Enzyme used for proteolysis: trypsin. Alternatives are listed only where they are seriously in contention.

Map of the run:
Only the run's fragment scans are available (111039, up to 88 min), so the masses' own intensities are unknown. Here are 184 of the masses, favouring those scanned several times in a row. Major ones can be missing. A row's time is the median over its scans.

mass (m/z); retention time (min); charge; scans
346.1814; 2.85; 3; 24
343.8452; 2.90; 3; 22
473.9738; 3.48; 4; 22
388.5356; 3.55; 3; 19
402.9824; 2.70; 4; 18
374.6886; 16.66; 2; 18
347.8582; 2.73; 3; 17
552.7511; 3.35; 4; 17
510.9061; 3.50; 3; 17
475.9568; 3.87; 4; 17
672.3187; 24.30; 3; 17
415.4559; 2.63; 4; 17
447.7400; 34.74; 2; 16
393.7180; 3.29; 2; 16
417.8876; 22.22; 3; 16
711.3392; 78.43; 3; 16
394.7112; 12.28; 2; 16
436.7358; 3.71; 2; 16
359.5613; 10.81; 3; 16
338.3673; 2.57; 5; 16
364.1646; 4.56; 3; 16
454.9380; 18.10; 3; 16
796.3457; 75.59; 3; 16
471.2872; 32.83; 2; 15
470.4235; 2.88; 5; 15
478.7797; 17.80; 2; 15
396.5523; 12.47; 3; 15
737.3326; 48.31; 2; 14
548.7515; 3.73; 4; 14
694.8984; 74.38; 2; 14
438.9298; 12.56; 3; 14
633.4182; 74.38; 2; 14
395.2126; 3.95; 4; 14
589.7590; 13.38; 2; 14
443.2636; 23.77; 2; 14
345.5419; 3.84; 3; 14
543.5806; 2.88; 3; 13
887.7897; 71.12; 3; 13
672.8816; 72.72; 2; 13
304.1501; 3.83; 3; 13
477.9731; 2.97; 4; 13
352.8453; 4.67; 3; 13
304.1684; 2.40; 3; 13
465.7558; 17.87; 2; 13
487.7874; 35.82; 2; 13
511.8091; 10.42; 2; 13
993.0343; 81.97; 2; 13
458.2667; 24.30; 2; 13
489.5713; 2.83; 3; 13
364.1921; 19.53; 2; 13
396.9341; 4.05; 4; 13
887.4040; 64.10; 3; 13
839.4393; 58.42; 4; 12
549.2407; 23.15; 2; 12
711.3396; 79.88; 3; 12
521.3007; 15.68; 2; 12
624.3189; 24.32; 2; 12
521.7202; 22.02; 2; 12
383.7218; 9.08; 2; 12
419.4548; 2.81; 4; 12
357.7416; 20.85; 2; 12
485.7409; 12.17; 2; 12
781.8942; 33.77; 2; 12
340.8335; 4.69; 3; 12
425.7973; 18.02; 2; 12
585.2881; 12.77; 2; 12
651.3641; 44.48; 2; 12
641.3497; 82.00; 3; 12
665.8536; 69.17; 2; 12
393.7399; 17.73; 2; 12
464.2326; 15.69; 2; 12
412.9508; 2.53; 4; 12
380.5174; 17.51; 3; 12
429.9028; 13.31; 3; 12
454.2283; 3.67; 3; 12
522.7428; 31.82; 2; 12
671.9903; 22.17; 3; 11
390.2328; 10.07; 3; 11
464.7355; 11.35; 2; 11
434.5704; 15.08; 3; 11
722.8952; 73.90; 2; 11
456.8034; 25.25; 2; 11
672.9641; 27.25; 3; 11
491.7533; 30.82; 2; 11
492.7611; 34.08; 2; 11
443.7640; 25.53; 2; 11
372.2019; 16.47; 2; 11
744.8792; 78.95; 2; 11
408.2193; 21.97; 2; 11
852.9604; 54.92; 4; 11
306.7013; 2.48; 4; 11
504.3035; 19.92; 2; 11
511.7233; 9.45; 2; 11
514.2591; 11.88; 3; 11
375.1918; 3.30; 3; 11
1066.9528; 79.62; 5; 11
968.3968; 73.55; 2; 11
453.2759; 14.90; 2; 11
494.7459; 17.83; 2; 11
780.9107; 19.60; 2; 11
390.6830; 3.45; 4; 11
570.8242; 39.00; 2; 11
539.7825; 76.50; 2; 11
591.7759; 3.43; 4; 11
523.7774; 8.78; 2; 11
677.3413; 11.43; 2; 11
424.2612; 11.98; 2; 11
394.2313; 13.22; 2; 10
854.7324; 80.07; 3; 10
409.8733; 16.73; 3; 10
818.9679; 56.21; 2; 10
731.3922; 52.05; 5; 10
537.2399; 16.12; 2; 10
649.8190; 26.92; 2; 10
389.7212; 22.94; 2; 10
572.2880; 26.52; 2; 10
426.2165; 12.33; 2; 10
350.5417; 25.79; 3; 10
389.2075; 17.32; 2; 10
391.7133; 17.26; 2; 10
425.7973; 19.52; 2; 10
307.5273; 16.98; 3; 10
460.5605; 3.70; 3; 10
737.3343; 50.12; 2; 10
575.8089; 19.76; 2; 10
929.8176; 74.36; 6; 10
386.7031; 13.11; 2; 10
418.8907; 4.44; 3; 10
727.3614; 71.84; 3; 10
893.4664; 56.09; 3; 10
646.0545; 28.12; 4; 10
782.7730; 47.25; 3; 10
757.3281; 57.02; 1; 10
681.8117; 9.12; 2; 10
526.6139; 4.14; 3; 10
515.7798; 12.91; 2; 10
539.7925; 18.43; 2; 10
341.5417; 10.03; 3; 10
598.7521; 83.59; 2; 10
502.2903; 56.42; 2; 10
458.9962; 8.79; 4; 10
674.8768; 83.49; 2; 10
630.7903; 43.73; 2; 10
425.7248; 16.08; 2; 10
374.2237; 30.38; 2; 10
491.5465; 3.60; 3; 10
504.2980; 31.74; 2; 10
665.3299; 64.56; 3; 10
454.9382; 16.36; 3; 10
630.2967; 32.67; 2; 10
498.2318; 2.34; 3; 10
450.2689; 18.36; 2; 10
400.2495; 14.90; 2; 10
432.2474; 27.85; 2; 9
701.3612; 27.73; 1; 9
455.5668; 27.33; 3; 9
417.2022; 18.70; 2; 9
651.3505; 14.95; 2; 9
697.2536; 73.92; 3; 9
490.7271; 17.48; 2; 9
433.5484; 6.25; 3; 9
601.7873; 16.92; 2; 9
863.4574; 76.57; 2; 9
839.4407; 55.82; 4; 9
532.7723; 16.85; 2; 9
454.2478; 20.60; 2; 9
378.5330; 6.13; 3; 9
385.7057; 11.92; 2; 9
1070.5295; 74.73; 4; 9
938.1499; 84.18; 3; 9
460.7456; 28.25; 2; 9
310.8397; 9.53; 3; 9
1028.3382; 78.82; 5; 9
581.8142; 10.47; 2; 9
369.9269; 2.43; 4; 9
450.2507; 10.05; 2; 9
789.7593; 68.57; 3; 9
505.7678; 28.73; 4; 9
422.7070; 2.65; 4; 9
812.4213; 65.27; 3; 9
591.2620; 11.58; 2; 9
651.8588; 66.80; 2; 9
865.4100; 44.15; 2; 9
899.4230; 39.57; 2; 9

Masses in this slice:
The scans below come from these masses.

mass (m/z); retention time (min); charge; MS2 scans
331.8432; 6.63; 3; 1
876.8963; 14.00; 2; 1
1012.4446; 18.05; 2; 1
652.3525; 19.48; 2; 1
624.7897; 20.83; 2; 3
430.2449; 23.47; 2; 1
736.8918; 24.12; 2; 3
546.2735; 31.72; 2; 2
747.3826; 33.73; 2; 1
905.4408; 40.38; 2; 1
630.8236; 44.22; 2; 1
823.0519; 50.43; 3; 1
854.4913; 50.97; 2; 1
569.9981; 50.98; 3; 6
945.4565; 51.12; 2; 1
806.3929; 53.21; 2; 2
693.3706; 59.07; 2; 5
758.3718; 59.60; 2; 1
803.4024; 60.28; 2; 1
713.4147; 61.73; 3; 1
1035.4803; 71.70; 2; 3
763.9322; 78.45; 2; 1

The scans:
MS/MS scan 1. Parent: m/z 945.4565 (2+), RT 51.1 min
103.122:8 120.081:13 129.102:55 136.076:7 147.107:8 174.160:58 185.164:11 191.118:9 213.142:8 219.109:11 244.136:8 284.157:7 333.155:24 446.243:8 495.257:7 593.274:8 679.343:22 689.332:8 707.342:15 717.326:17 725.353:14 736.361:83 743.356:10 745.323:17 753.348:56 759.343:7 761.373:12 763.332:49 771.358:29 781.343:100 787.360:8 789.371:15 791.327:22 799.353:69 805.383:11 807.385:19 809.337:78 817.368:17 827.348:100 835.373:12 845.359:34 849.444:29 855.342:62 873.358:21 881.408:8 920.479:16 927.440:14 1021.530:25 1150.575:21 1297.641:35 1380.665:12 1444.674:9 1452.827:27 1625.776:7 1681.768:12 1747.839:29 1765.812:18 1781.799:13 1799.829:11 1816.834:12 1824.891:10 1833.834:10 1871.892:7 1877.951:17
Best match: AFNLM(+15.99)FETAIGPSGQYK, 99%
Matched peaks: [(736.361, "y_7"), (129.102, "y_1-H2O"), (1297.641, "y_12"), (849.444, "y_8"), (1021.530, "y_10"), (333.155, "b_3"), (679.343, "y_6"), (1150.575, "y_11"), (920.479, "y_9"), (120.081, "imm F"), (805.383, "b_7-CH4SO"), (219.109, "b_2"), (1444.674, "y_13"), (191.118, "a_2"), (446.243, "b_4"), (593.274, "b_5"), (495.257, "y_4"), (136.076, "imm Y")]

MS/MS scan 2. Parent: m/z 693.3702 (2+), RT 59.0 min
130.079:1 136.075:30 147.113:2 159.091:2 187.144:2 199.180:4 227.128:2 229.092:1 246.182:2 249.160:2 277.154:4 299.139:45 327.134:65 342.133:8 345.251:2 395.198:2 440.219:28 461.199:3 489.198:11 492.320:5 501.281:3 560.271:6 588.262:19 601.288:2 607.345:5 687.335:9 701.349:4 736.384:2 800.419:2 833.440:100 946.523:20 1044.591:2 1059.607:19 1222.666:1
Best match: YYLIPEDFVVK, 99%
Matched peaks: [(833.440, "y_7"), (327.134, "b_2"), (299.139, "a_2"), (136.075, "imm Y"), (440.219, "b_3"), (946.523, "y_8"), (1059.607, "y_9"), (588.262, "internal PEDFV"), (489.198, "internal PEDF"), (687.335, "internal PEDFVV"), (492.320, "y_4"), (607.345, "y_5"), (277.154, "internal YL"), (345.251, "y_3"), (736.384, "y_6"), (249.160, "internal YL-CO"), (246.182, "y_2"), (147.113, "y_1"), (1222.666, "y_10")]

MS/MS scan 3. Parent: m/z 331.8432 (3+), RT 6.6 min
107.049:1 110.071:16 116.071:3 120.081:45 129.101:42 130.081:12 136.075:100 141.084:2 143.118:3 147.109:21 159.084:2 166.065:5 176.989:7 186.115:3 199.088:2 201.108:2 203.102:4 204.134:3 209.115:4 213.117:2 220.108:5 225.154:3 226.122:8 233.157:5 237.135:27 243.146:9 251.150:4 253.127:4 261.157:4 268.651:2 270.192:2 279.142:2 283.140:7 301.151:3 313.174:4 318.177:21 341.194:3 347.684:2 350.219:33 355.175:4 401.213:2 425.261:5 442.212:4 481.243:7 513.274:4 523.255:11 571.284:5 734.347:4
Best match: VHLYYGNK, 99%
Matched peaks: [(136.075, "imm Y"), (129.101, "y_1-H2O"), (350.219, "b_3"), (237.135, "b_2"), (318.177, "y_3"), (110.071, "imm H"), (243.146, "y_2-H2O"), (481.243, "y_4"), (251.150, "internal HL"), (261.157, "y_2"), (301.151, "y_3-NH3")]

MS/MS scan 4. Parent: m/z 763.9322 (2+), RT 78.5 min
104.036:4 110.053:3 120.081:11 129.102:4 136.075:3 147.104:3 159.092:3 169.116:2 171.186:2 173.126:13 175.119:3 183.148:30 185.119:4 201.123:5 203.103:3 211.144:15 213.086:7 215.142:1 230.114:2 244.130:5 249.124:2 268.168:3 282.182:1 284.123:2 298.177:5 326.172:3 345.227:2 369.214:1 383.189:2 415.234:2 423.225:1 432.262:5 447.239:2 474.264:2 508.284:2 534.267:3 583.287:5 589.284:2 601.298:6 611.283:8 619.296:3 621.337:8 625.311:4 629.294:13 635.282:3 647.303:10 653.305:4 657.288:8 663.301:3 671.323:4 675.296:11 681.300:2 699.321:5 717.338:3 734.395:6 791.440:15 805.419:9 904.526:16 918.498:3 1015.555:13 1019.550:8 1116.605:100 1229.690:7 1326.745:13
Best match: SIPLPDLGIFEAVR, 99%
Matched peaks: [(1116.605, "y_10"), (183.148, "internal IP-CO"), (904.526, "y_8"), (791.440, "y_7"), (211.144, "internal IP"), (1326.745, "y_12"), (173.126, "a_2"), (120.081, "imm F"), (1019.550, "y_9"), (621.337, "y_5"), (1229.690, "y_11"), (213.086, "internal PD"), (298.177, "b_3"), (201.123, "b_2"), (326.172, "internal LPD"), (175.119, "y_1"), (474.264, "y_4"), (345.227, "y_3"), (423.225, "internal PLPD")]

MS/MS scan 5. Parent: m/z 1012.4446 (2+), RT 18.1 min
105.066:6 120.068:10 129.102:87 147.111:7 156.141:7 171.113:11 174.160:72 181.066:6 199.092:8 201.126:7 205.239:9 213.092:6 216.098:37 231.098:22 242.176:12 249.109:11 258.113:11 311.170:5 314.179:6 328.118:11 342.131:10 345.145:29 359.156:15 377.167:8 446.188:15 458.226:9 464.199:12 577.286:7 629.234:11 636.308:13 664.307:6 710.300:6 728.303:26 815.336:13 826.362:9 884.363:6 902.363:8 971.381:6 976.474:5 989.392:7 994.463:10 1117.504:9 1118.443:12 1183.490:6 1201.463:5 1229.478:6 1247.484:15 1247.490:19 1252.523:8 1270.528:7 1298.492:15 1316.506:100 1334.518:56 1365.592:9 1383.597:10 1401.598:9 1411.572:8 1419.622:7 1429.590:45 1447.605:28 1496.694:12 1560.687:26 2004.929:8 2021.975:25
Best match: NTM(+15.99)EHVSSSEESIISQET, 98%
Matched peaks: [(1316.506, "b_12-H2O"), (1334.518, "b_12"), (1429.590, "b_13-H2O"), (216.098, "b_2"), (1447.605, "b_13"), (1560.687, "b_14"), (728.303, "b_6"), (231.098, "y_2-H2O"), (1247.484, "b_11"), (446.188, "y_4-H2O"), (359.156, "y_3-H2O"), (815.336, "b_7"), (464.199, "y_4"), (1118.443, "b_10"), (1496.694, "b_14-CH4SO"), (629.234, "b_5"), (249.109, "y_2"), (1383.597, "b_13-CH4SO"), (120.068, "y_1"), (458.226, "internal ISQE"), (902.363, "b_8"), (377.167, "y_3"), (989.392, "b_9"), (577.286, "y_5"), (884.363, "b_8-H2O"), (971.381, "b_9-H2O"), (664.307, "b_6-CH4SO"), (1183.490, "b_11-CH4SO"), (1229.478, "b_11-H2O"), (710.300, "b_6-H2O")]

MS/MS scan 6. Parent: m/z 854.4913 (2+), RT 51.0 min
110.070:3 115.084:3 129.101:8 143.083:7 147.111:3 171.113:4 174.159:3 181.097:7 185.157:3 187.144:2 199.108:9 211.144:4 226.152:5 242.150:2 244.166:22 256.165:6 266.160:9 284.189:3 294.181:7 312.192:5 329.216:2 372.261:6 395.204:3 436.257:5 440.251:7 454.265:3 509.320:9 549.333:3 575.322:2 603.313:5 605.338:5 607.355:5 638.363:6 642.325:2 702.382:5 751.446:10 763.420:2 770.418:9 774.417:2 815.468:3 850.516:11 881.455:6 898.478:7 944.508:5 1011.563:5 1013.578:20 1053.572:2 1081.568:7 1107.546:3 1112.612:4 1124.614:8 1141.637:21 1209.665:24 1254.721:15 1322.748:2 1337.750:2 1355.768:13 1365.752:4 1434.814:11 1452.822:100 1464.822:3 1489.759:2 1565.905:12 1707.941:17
Best match: AALPTIQYVLEHKPK, 99%
Matched peaks: [(1452.822, "y_12"), (244.166, "y_2"), (1141.637, "y_9"), (1013.578, "y_8"), (1254.721, "y_10"), (1355.768, "y_11"), (1565.905, "y_13"), (850.516, "y_7"), (1434.814, "y_12-H2O"), (751.446, "y_6"), (266.160, "internal HK"), (509.320, "y_4"), (199.108, "internal PT"), (1124.614, "y_9-NH3"), (129.101, "y_1-H2O"), (440.251, "internal PTIQ"), (181.097, "internal PT-H2O"), (143.083, "b_2"), (294.181, "internal LPT-H2O"), (256.165, "b_3"), (638.363, "y_5"), (372.261, "y_3"), (312.192, "internal LPT"), (702.382, "internal PTIQYV"), (436.257, "b_5-H2O"), (603.313, "internal PTIQY"), (171.113, "internal PT-CO"), (211.144, "internal LP"), (395.204, "internal EHK"), (1464.822, "b_13"), (110.070, "imm H"), (454.265, "b_5"), (147.111, "y_1"), (1337.750, "y_11-H2O"), (242.150, "internal IQ")]

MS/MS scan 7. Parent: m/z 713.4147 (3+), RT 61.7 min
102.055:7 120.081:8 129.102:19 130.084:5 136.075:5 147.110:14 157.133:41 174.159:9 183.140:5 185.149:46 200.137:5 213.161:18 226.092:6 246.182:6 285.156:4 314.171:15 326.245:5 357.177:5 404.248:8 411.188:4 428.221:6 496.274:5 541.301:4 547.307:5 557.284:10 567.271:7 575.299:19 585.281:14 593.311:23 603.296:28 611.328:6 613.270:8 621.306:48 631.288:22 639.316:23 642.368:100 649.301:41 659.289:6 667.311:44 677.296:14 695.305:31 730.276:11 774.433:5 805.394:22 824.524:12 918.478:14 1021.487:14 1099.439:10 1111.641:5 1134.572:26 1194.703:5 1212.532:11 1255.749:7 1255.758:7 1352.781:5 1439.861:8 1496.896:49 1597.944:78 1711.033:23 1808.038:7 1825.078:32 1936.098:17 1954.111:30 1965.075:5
Best match: ALENLTGALFQRPPLISAVK, 99%
Matched peaks: [(1597.944, "y_15"), (1496.896, "y_14"), (157.133, "a_2"), (1825.078, "y_17"), (1954.111, "y_18"), (1711.033, "y_16"), (129.102, "y_1-H2O"), (1936.098, "y_18-H2O"), (314.171, "b_3"), (147.110, "y_1"), (824.524, "y_8"), (1439.861, "y_13"), (404.248, "y_4"), (120.081, "imm F"), (1808.038, "y_17-NH3"), (1255.749, "y_11"), (102.055, "imm E"), (246.182, "y_2"), (428.221, "b_4"), (130.084, "y_1-NH3"), (357.177, "internal LEN"), (541.301, "b_5"), (411.188, "b_4-NH3")]

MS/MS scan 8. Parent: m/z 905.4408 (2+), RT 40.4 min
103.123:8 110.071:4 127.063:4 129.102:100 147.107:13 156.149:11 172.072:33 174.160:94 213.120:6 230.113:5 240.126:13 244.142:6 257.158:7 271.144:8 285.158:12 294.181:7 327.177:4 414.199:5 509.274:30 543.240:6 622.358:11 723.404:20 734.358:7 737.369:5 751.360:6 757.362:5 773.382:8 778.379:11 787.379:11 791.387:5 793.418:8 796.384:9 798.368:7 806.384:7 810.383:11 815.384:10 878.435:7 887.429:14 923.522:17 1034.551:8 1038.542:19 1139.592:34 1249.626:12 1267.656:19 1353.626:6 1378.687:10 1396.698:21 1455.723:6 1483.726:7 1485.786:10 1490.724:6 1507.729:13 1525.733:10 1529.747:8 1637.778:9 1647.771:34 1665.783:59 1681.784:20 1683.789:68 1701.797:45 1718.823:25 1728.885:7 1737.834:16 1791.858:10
Best match: GNIEEQTDSLTITNFK, 90%
Matched peaks: [(129.102, "y_1-H2O"), (1139.592, "y_10"), (172.072, "b_2"), (509.274, "y_4"), (1396.698, "y_12"), (723.404, "y_6"), (1267.656, "y_11"), (1038.542, "y_9"), (923.522, "y_8"), (1507.729, "y_13-H2O"), (285.158, "b_3"), (1249.626, "y_11-H2O"), (622.358, "y_5"), (1525.733, "y_13"), (1378.687, "y_12-H2O"), (294.181, "y_2"), (257.158, "a_3"), (543.240, "b_5"), (414.199, "b_4")]

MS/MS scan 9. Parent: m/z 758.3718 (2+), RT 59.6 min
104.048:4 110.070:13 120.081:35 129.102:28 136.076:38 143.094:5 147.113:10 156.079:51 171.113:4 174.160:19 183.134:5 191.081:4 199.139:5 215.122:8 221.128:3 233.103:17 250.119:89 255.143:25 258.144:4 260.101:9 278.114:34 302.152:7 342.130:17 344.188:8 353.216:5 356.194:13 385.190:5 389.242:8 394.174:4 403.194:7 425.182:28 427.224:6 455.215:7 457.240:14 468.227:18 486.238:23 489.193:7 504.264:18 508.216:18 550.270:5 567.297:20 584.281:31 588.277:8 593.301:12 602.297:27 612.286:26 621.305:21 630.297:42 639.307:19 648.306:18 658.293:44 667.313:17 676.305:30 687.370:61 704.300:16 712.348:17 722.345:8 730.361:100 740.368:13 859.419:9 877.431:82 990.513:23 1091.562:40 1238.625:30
Best match: NYFTIFPEDLEK, 99%
Matched peaks: [(730.361, "y_6"), (250.119, "a_2"), (877.431, "y_7"), (1091.562, "y_9"), (136.076, "imm Y"), (120.081, "imm F"), (278.114, "b_2"), (1238.625, "y_10"), (425.182, "b_3"), (129.102, "y_1-H2O"), (990.513, "y_8"), (621.305, "b_5-H2O"), (639.307, "b_5"), (508.216, "b_4-H2O"), (504.264, "y_4"), (342.130, "internal PED"), (712.348, "y_6-H2O"), (147.113, "y_1"), (260.101, "b_2-H2O"), (859.419, "y_7-H2O"), (389.242, "y_3"), (455.215, "internal PEDL"), (258.144, "y_2-H2O")]

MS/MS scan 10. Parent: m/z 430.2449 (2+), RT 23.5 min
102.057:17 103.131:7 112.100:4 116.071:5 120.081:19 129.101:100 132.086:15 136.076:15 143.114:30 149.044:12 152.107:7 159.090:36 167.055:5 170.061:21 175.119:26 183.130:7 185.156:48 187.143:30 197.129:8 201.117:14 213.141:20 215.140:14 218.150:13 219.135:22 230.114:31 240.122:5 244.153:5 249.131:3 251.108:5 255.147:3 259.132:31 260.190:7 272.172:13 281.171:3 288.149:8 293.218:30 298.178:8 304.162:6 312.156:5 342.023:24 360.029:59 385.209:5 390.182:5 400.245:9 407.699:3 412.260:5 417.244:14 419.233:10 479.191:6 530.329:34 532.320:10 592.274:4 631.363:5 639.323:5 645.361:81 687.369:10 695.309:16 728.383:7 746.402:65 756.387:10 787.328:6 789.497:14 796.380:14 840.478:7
Best match: LTDLLER, 90%
Matched peaks: [(645.361, "y_5"), (746.402, "y_6"), (530.329, "y_4"), (187.143, "a_2"), (175.119, "y_1"), (417.244, "y_3"), (215.140, "b_2"), (197.129, "b_2-H2O"), (728.383, "y_6-H2O"), (304.162, "y_2"), (312.156, "b_3-H2O")]

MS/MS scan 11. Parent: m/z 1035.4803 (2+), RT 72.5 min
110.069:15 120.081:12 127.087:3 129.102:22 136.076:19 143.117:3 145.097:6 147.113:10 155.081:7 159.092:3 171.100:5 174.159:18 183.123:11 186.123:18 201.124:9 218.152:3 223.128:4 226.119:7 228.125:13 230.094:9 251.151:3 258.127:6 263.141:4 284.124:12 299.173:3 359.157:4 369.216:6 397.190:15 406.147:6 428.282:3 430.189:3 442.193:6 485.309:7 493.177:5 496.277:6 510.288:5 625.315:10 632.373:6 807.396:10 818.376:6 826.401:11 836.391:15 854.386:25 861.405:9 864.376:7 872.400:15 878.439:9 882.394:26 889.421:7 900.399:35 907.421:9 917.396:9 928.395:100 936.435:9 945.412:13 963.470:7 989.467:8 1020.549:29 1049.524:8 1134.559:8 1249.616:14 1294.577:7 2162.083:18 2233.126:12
Best match: (-17.03)-QMYSQSINDPSGFFGPLAK, 90%
Matched peaks: [(1020.549, "y_10"), (129.102, "y_1-H2O"), (136.076, "imm Y"), (1249.616, "y_12"), (120.081, "imm F"), (625.315, "y_12(2+)"), (147.113, "y_1"), (201.124, "y_2-NH3"), (917.396, "b_8-H2O"), (485.309, "y_5"), (406.147, "b_3"), (632.373, "y_6"), (493.177, "b_4"), (218.152, "y_2"), (428.282, "y_4")]

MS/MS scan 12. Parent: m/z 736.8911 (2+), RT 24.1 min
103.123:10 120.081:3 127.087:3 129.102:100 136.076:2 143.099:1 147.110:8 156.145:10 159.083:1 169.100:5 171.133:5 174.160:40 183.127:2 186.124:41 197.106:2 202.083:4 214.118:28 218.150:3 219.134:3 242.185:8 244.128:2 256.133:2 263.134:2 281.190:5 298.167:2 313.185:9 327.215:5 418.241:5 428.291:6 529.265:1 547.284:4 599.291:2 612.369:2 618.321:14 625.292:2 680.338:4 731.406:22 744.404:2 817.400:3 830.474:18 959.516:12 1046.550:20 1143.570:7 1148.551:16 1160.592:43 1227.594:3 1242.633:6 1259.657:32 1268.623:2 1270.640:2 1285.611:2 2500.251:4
Best match: NVVNSEVIAETAAR, 99%
Matched peaks: [(1160.592, "y_11"), (186.124, "a_2"), (1259.657, "y_12"), (214.118, "b_2"), (731.406, "y_7"), (1046.550, "y_10"), (830.474, "y_8"), (618.321, "y_6"), (959.516, "y_9"), (313.185, "b_3"), (1143.570, "y_11-NH3"), (1242.633, "y_12-NH3"), (418.241, "y_4"), (547.284, "y_5"), (202.083, "internal NS"), (244.128, "internal TAA"), (625.292, "b_6-H2O")]

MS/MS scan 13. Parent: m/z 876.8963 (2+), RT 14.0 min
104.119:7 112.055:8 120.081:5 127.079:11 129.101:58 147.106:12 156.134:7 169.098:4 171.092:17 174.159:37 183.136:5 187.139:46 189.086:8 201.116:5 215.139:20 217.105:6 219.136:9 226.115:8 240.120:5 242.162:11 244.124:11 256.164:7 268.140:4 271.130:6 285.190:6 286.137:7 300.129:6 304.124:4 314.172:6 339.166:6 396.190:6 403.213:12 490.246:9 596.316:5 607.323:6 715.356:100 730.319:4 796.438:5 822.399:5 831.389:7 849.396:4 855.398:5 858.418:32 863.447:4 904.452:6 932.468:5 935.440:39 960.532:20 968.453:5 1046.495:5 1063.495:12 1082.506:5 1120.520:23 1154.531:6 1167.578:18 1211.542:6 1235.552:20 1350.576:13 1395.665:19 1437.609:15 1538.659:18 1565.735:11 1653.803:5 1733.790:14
Best match: TITSDNGQGYPESPMR, 90%
Matched peaks: [(1235.552, "y_11"), (215.139, "b_2"), (1538.659, "y_14"), (1437.609, "y_13"), (1350.576, "b_13"), (490.246, "y_4")]

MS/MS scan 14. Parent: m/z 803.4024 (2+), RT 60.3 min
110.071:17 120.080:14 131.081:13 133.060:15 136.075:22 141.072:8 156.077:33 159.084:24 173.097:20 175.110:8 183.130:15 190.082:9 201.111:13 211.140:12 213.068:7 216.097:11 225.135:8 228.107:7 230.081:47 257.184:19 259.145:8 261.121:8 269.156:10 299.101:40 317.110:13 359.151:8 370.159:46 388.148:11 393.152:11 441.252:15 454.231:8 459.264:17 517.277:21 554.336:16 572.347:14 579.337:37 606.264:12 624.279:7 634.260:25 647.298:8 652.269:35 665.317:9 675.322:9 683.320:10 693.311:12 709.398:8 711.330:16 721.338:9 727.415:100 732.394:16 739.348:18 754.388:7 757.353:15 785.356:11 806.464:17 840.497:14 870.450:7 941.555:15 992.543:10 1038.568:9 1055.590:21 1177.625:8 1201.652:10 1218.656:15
Best match: NDSAYNTIPIFTLH, 99%
Matched peaks: [(727.415, "y_6"), (299.101, "b_3-H2O"), (156.077, "y_1"), (136.075, "imm Y"), (517.277, "y_4"), (1055.590, "y_9"), (459.264, "internal PIFT"), (110.071, "imm H"), (1218.656, "y_10"), (941.555, "y_8"), (572.347, "internal PIFTL"), (120.080, "imm F"), (840.497, "y_7"), (317.110, "b_3"), (388.148, "b_4"), (1038.568, "y_9-NH3"), (709.398, "y_6-H2O")]

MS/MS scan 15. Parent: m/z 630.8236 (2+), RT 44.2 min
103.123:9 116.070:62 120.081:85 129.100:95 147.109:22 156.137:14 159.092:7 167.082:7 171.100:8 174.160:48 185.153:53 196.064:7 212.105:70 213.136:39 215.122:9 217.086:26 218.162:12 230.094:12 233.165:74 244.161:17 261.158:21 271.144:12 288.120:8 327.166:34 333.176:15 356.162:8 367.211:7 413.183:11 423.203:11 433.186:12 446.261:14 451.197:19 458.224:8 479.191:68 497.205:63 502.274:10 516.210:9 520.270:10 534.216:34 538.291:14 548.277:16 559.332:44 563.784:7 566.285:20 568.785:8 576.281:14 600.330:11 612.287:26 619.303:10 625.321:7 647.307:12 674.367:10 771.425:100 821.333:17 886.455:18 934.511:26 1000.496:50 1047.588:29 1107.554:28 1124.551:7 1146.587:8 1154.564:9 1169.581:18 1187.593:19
Best match: LFNDPDLLDAK, 99%
Matched peaks: [(771.425, "y_7"), (120.081, "imm F"), (233.165, "a_2"), (1000.496, "y_9"), (261.158, "b_2"), (886.455, "y_8"), (333.176, "y_3"), (446.261, "y_4"), (674.367, "y_6"), (625.321, "internal PDLLDA")]

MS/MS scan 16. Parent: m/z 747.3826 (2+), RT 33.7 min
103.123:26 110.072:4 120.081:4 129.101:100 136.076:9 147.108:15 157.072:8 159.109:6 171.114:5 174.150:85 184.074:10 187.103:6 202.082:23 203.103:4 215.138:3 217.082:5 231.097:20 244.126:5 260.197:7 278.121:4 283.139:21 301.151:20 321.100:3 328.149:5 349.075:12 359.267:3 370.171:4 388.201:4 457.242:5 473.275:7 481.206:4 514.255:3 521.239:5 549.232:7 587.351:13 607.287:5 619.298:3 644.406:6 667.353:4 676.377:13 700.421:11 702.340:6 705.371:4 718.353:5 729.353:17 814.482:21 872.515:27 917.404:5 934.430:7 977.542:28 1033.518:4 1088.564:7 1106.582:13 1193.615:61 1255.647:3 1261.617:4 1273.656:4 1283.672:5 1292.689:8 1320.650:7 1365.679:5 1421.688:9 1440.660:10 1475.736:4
Best match: NSVSEYNINNVIK, 99%
Matched peaks: [(129.101, "y_1-H2O"), (1193.615, "y_10"), (977.542, "y_8"), (202.082, "b_2"), (814.482, "y_7"), (283.139, "b_3-H2O"), (301.151, "b_3"), (1106.582, "y_9"), (587.351, "y_5"), (184.074, "b_2-H2O"), (136.076, "imm Y"), (1292.689, "y_11"), (260.197, "y_2"), (1088.564, "y_9-H2O"), (370.171, "b_4-H2O"), (359.267, "y_3")]

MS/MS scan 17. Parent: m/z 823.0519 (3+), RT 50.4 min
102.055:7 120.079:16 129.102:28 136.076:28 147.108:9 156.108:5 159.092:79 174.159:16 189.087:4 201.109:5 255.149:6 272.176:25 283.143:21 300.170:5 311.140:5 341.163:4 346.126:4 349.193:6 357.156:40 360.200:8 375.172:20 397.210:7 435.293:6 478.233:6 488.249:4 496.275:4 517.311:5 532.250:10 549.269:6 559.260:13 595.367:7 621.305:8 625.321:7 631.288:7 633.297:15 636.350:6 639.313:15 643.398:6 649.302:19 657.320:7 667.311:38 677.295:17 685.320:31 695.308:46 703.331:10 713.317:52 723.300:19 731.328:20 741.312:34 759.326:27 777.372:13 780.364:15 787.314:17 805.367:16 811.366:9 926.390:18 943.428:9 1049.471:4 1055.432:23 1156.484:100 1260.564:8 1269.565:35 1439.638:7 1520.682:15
Best match: YFETYLKPYPGYYFTGDGAGR via the M+2 peak, 90%
Matched peaks: [(136.076, "imm Y"), (283.143, "a_2"), (120.079, "imm F"), (780.364, "y_8"), (1520.682, "y_14"), (633.297, "y_7"), (532.250, "y_6"), (943.428, "y_9"), (360.200, "y_4"), (1260.564, "y_12"), (102.055, "imm E"), (311.140, "b_2")]

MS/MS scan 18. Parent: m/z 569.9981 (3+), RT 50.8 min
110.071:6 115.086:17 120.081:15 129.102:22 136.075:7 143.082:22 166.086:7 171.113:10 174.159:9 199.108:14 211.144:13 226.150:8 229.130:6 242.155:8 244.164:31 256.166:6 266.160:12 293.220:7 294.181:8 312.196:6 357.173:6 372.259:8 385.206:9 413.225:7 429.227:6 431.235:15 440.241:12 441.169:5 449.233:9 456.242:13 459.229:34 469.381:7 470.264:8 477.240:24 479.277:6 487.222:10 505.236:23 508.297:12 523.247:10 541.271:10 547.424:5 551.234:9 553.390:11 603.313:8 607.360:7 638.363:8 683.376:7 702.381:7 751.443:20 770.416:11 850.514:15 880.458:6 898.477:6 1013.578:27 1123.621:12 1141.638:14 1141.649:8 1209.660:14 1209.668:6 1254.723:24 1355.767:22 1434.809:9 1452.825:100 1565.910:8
The same neutral mass as scan 6, in a different charge state and at about the same time. Recurring here: that scan's y_6, y_7, y_8, y_9, y_10, y_11, y_12 and y_13.
Best match: AALPTIQYVLEHKPK, 99%
Matched peaks: [(1452.825, "y_12"), (244.164, "y_2"), (1013.578, "y_8"), (1254.723, "y_10"), (143.082, "b_2"), (129.102, "y_1-H2O"), (1355.767, "y_11"), (751.443, "y_6"), (115.086, "a_2"), (850.514, "y_7"), (199.108, "internal PT"), (1141.638, "y_9"), (211.144, "internal LP"), (1123.621, "y_9-H2O"), (266.160, "internal HK"), (171.113, "internal PT-CO"), (1434.809, "y_12-H2O"), (603.313, "internal PTIQY"), (638.363, "y_5"), (1565.910, "y_13"), (372.259, "y_3"), (136.075, "imm Y"), (702.381, "internal PTIQYV"), (110.071, "imm H"), (256.166, "b_3")]

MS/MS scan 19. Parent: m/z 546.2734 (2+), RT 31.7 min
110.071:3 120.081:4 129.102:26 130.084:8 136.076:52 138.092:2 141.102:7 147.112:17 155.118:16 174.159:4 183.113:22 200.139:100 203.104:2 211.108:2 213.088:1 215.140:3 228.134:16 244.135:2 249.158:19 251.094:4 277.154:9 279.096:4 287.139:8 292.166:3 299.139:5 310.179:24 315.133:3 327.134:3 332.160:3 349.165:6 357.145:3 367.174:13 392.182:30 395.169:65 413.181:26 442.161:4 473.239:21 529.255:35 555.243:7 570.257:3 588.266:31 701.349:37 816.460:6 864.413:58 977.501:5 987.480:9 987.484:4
Best match: NLYIDYYK, 99%
Matched peaks: [(200.139, "a_2"), (864.413, "y_6"), (136.076, "imm Y"), (701.349, "y_5"), (588.266, "y_4"), (392.182, "internal YID"), (129.102, "y_1-H2O"), (310.179, "y_2"), (473.239, "y_3"), (249.158, "internal LY-CO"), (147.112, "y_1"), (228.134, "b_2"), (277.154, "internal LY"), (130.084, "y_1-NH3"), (555.243, "internal YIDY"), (977.501, "y_7"), (299.139, "internal YY-CO"), (442.161, "internal DYY"), (279.096, "internal DY"), (327.134, "internal YY"), (570.257, "y_4-H2O"), (292.166, "y_2-H2O"), (211.108, "b_2-NH3")]

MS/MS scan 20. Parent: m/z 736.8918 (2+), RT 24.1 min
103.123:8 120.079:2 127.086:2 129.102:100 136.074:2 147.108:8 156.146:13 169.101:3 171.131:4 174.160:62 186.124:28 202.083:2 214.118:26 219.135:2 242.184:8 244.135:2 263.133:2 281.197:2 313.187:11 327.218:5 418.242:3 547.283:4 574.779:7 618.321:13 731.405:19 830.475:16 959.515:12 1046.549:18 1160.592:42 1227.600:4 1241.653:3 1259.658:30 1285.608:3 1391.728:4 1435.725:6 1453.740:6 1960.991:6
Same precursor as scan 12 and at about the same time. Recurring here: that scan's y_5, y_6, y_7, y_8, y_9, y_10, y_11 and y_12.
Best match: NVVNSEVIAETAAR, 99%
Matched peaks: [(1160.592, "y_11"), (1259.658, "y_12"), (186.124, "a_2"), (214.118, "b_2"), (731.405, "y_7"), (1046.549, "y_10"), (830.475, "y_8"), (618.321, "y_6"), (959.515, "y_9"), (313.187, "b_3"), (547.283, "y_5"), (1241.653, "y_12-H2O"), (418.242, "y_4"), (202.083, "internal NS")]

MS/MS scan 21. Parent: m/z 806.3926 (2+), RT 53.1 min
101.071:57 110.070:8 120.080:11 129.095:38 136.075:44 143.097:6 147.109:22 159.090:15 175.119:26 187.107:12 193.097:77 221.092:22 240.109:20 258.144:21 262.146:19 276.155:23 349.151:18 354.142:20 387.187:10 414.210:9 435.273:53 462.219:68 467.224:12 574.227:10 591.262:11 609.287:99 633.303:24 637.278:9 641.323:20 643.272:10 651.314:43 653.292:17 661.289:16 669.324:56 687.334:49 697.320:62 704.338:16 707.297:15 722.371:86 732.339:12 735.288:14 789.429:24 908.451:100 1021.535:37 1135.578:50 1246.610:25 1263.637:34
Best match: GYQQNLWLFGEEK, 99%
Matched peaks: [(908.451, "y_7"), (609.287, "y_5"), (722.371, "y_6"), (193.097, "a_2"), (462.219, "y_4"), (101.071, "imm Q"), (1135.578, "y_9"), (136.075, "imm Y"), (1021.535, "y_8"), (1263.637, "y_10"), (1246.610, "y_10-NH3"), (276.155, "y_2"), (221.092, "b_2"), (258.144, "y_2-H2O"), (349.151, "b_3"), (704.338, "b_6"), (159.090, "imm W"), (120.080, "imm F"), (387.187, "y_3-H2O"), (574.227, "b_5-NH3"), (414.210, "internal NLW")]

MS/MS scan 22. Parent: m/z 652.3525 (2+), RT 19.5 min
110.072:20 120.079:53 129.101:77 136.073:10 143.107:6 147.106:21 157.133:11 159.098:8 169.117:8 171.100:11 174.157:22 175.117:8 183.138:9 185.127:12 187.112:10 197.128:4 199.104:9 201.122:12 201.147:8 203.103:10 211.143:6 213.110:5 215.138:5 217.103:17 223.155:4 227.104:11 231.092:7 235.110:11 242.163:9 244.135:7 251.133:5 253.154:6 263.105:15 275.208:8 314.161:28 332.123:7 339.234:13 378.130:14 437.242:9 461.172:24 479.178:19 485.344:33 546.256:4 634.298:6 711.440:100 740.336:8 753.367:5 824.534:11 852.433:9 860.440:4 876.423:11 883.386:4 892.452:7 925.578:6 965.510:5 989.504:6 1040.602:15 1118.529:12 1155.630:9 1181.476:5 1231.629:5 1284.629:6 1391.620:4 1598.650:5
Best match: FDDTIPEPIKK via the M+1 peak, 99%
Matched peaks: [(711.440, "y_6"), (129.101, "y_1-H2O"), (120.079, "imm F"), (485.344, "y_4"), (461.172, "b_4-H2O"), (479.178, "b_4"), (263.105, "b_2"), (1040.602, "y_9"), (378.130, "b_3"), (824.534, "y_7"), (235.110, "a_2"), (437.242, "internal IPEP"), (1155.630, "y_10"), (275.208, "y_2"), (925.578, "y_8")]

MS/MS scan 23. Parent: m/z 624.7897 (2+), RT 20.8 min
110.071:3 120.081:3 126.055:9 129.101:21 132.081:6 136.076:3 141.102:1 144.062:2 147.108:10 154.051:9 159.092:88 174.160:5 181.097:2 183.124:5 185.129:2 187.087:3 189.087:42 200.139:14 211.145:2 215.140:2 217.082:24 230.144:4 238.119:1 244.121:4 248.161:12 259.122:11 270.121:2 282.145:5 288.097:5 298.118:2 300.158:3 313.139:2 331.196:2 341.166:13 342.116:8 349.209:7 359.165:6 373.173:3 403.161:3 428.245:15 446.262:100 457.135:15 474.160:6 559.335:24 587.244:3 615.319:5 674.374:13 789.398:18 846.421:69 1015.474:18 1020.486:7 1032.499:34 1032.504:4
Best match: SEWGDDIPTTK, 99%
Matched peaks: [(446.262, "y_4"), (159.092, "imm W"), (846.421, "y_8"), (189.087, "a_2"), (1032.499, "y_9"), (217.082, "b_2"), (129.101, "y_1-H2O"), (789.398, "y_7"), (1015.474, "y_9-NH3"), (674.374, "y_6"), (248.161, "y_2"), (349.209, "y_3"), (474.160, "internal WGDD"), (403.161, "b_3"), (331.196, "y_3-H2O"), (211.145, "internal IP")]

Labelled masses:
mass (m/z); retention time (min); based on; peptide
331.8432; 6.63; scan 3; VHLYYGNK
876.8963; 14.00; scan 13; TITSDNGQGYPESPMR
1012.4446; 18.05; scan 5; NTM(+15.99)EHVSSSEESIISQET
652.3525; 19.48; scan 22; FDDTIPEPIKK via the M+1 peak
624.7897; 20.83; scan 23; SEWGDDIPTTK
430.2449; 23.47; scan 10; LTDLLER
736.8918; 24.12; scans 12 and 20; NVVNSEVIAETAAR
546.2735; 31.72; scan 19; NLYIDYYK
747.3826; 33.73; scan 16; NSVSEYNINNVIK
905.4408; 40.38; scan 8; GNIEEQTDSLTITNFK
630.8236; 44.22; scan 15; LFNDPDLLDAK
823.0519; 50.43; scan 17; YFETYLKPYPGYYFTGDGAGR via the M+2 peak
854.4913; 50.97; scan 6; AALPTIQYVLEHKPK
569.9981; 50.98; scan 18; AALPTIQYVLEHKPK
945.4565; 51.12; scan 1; AFNLM(+15.99)FETAIGPSGQYK
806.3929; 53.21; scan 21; GYQQNLWLFGEEK
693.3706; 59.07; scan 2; YYLIPEDFVVK
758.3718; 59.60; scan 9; NYFTIFPEDLEK
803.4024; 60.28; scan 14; NDSAYNTIPIFTLH
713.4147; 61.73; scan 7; ALENLTGALFQRPPLISAVK
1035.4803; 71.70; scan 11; (-17.03)-QMYSQSINDPSGFFGPLAK
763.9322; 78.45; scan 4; SIPLPDLGIFEAVR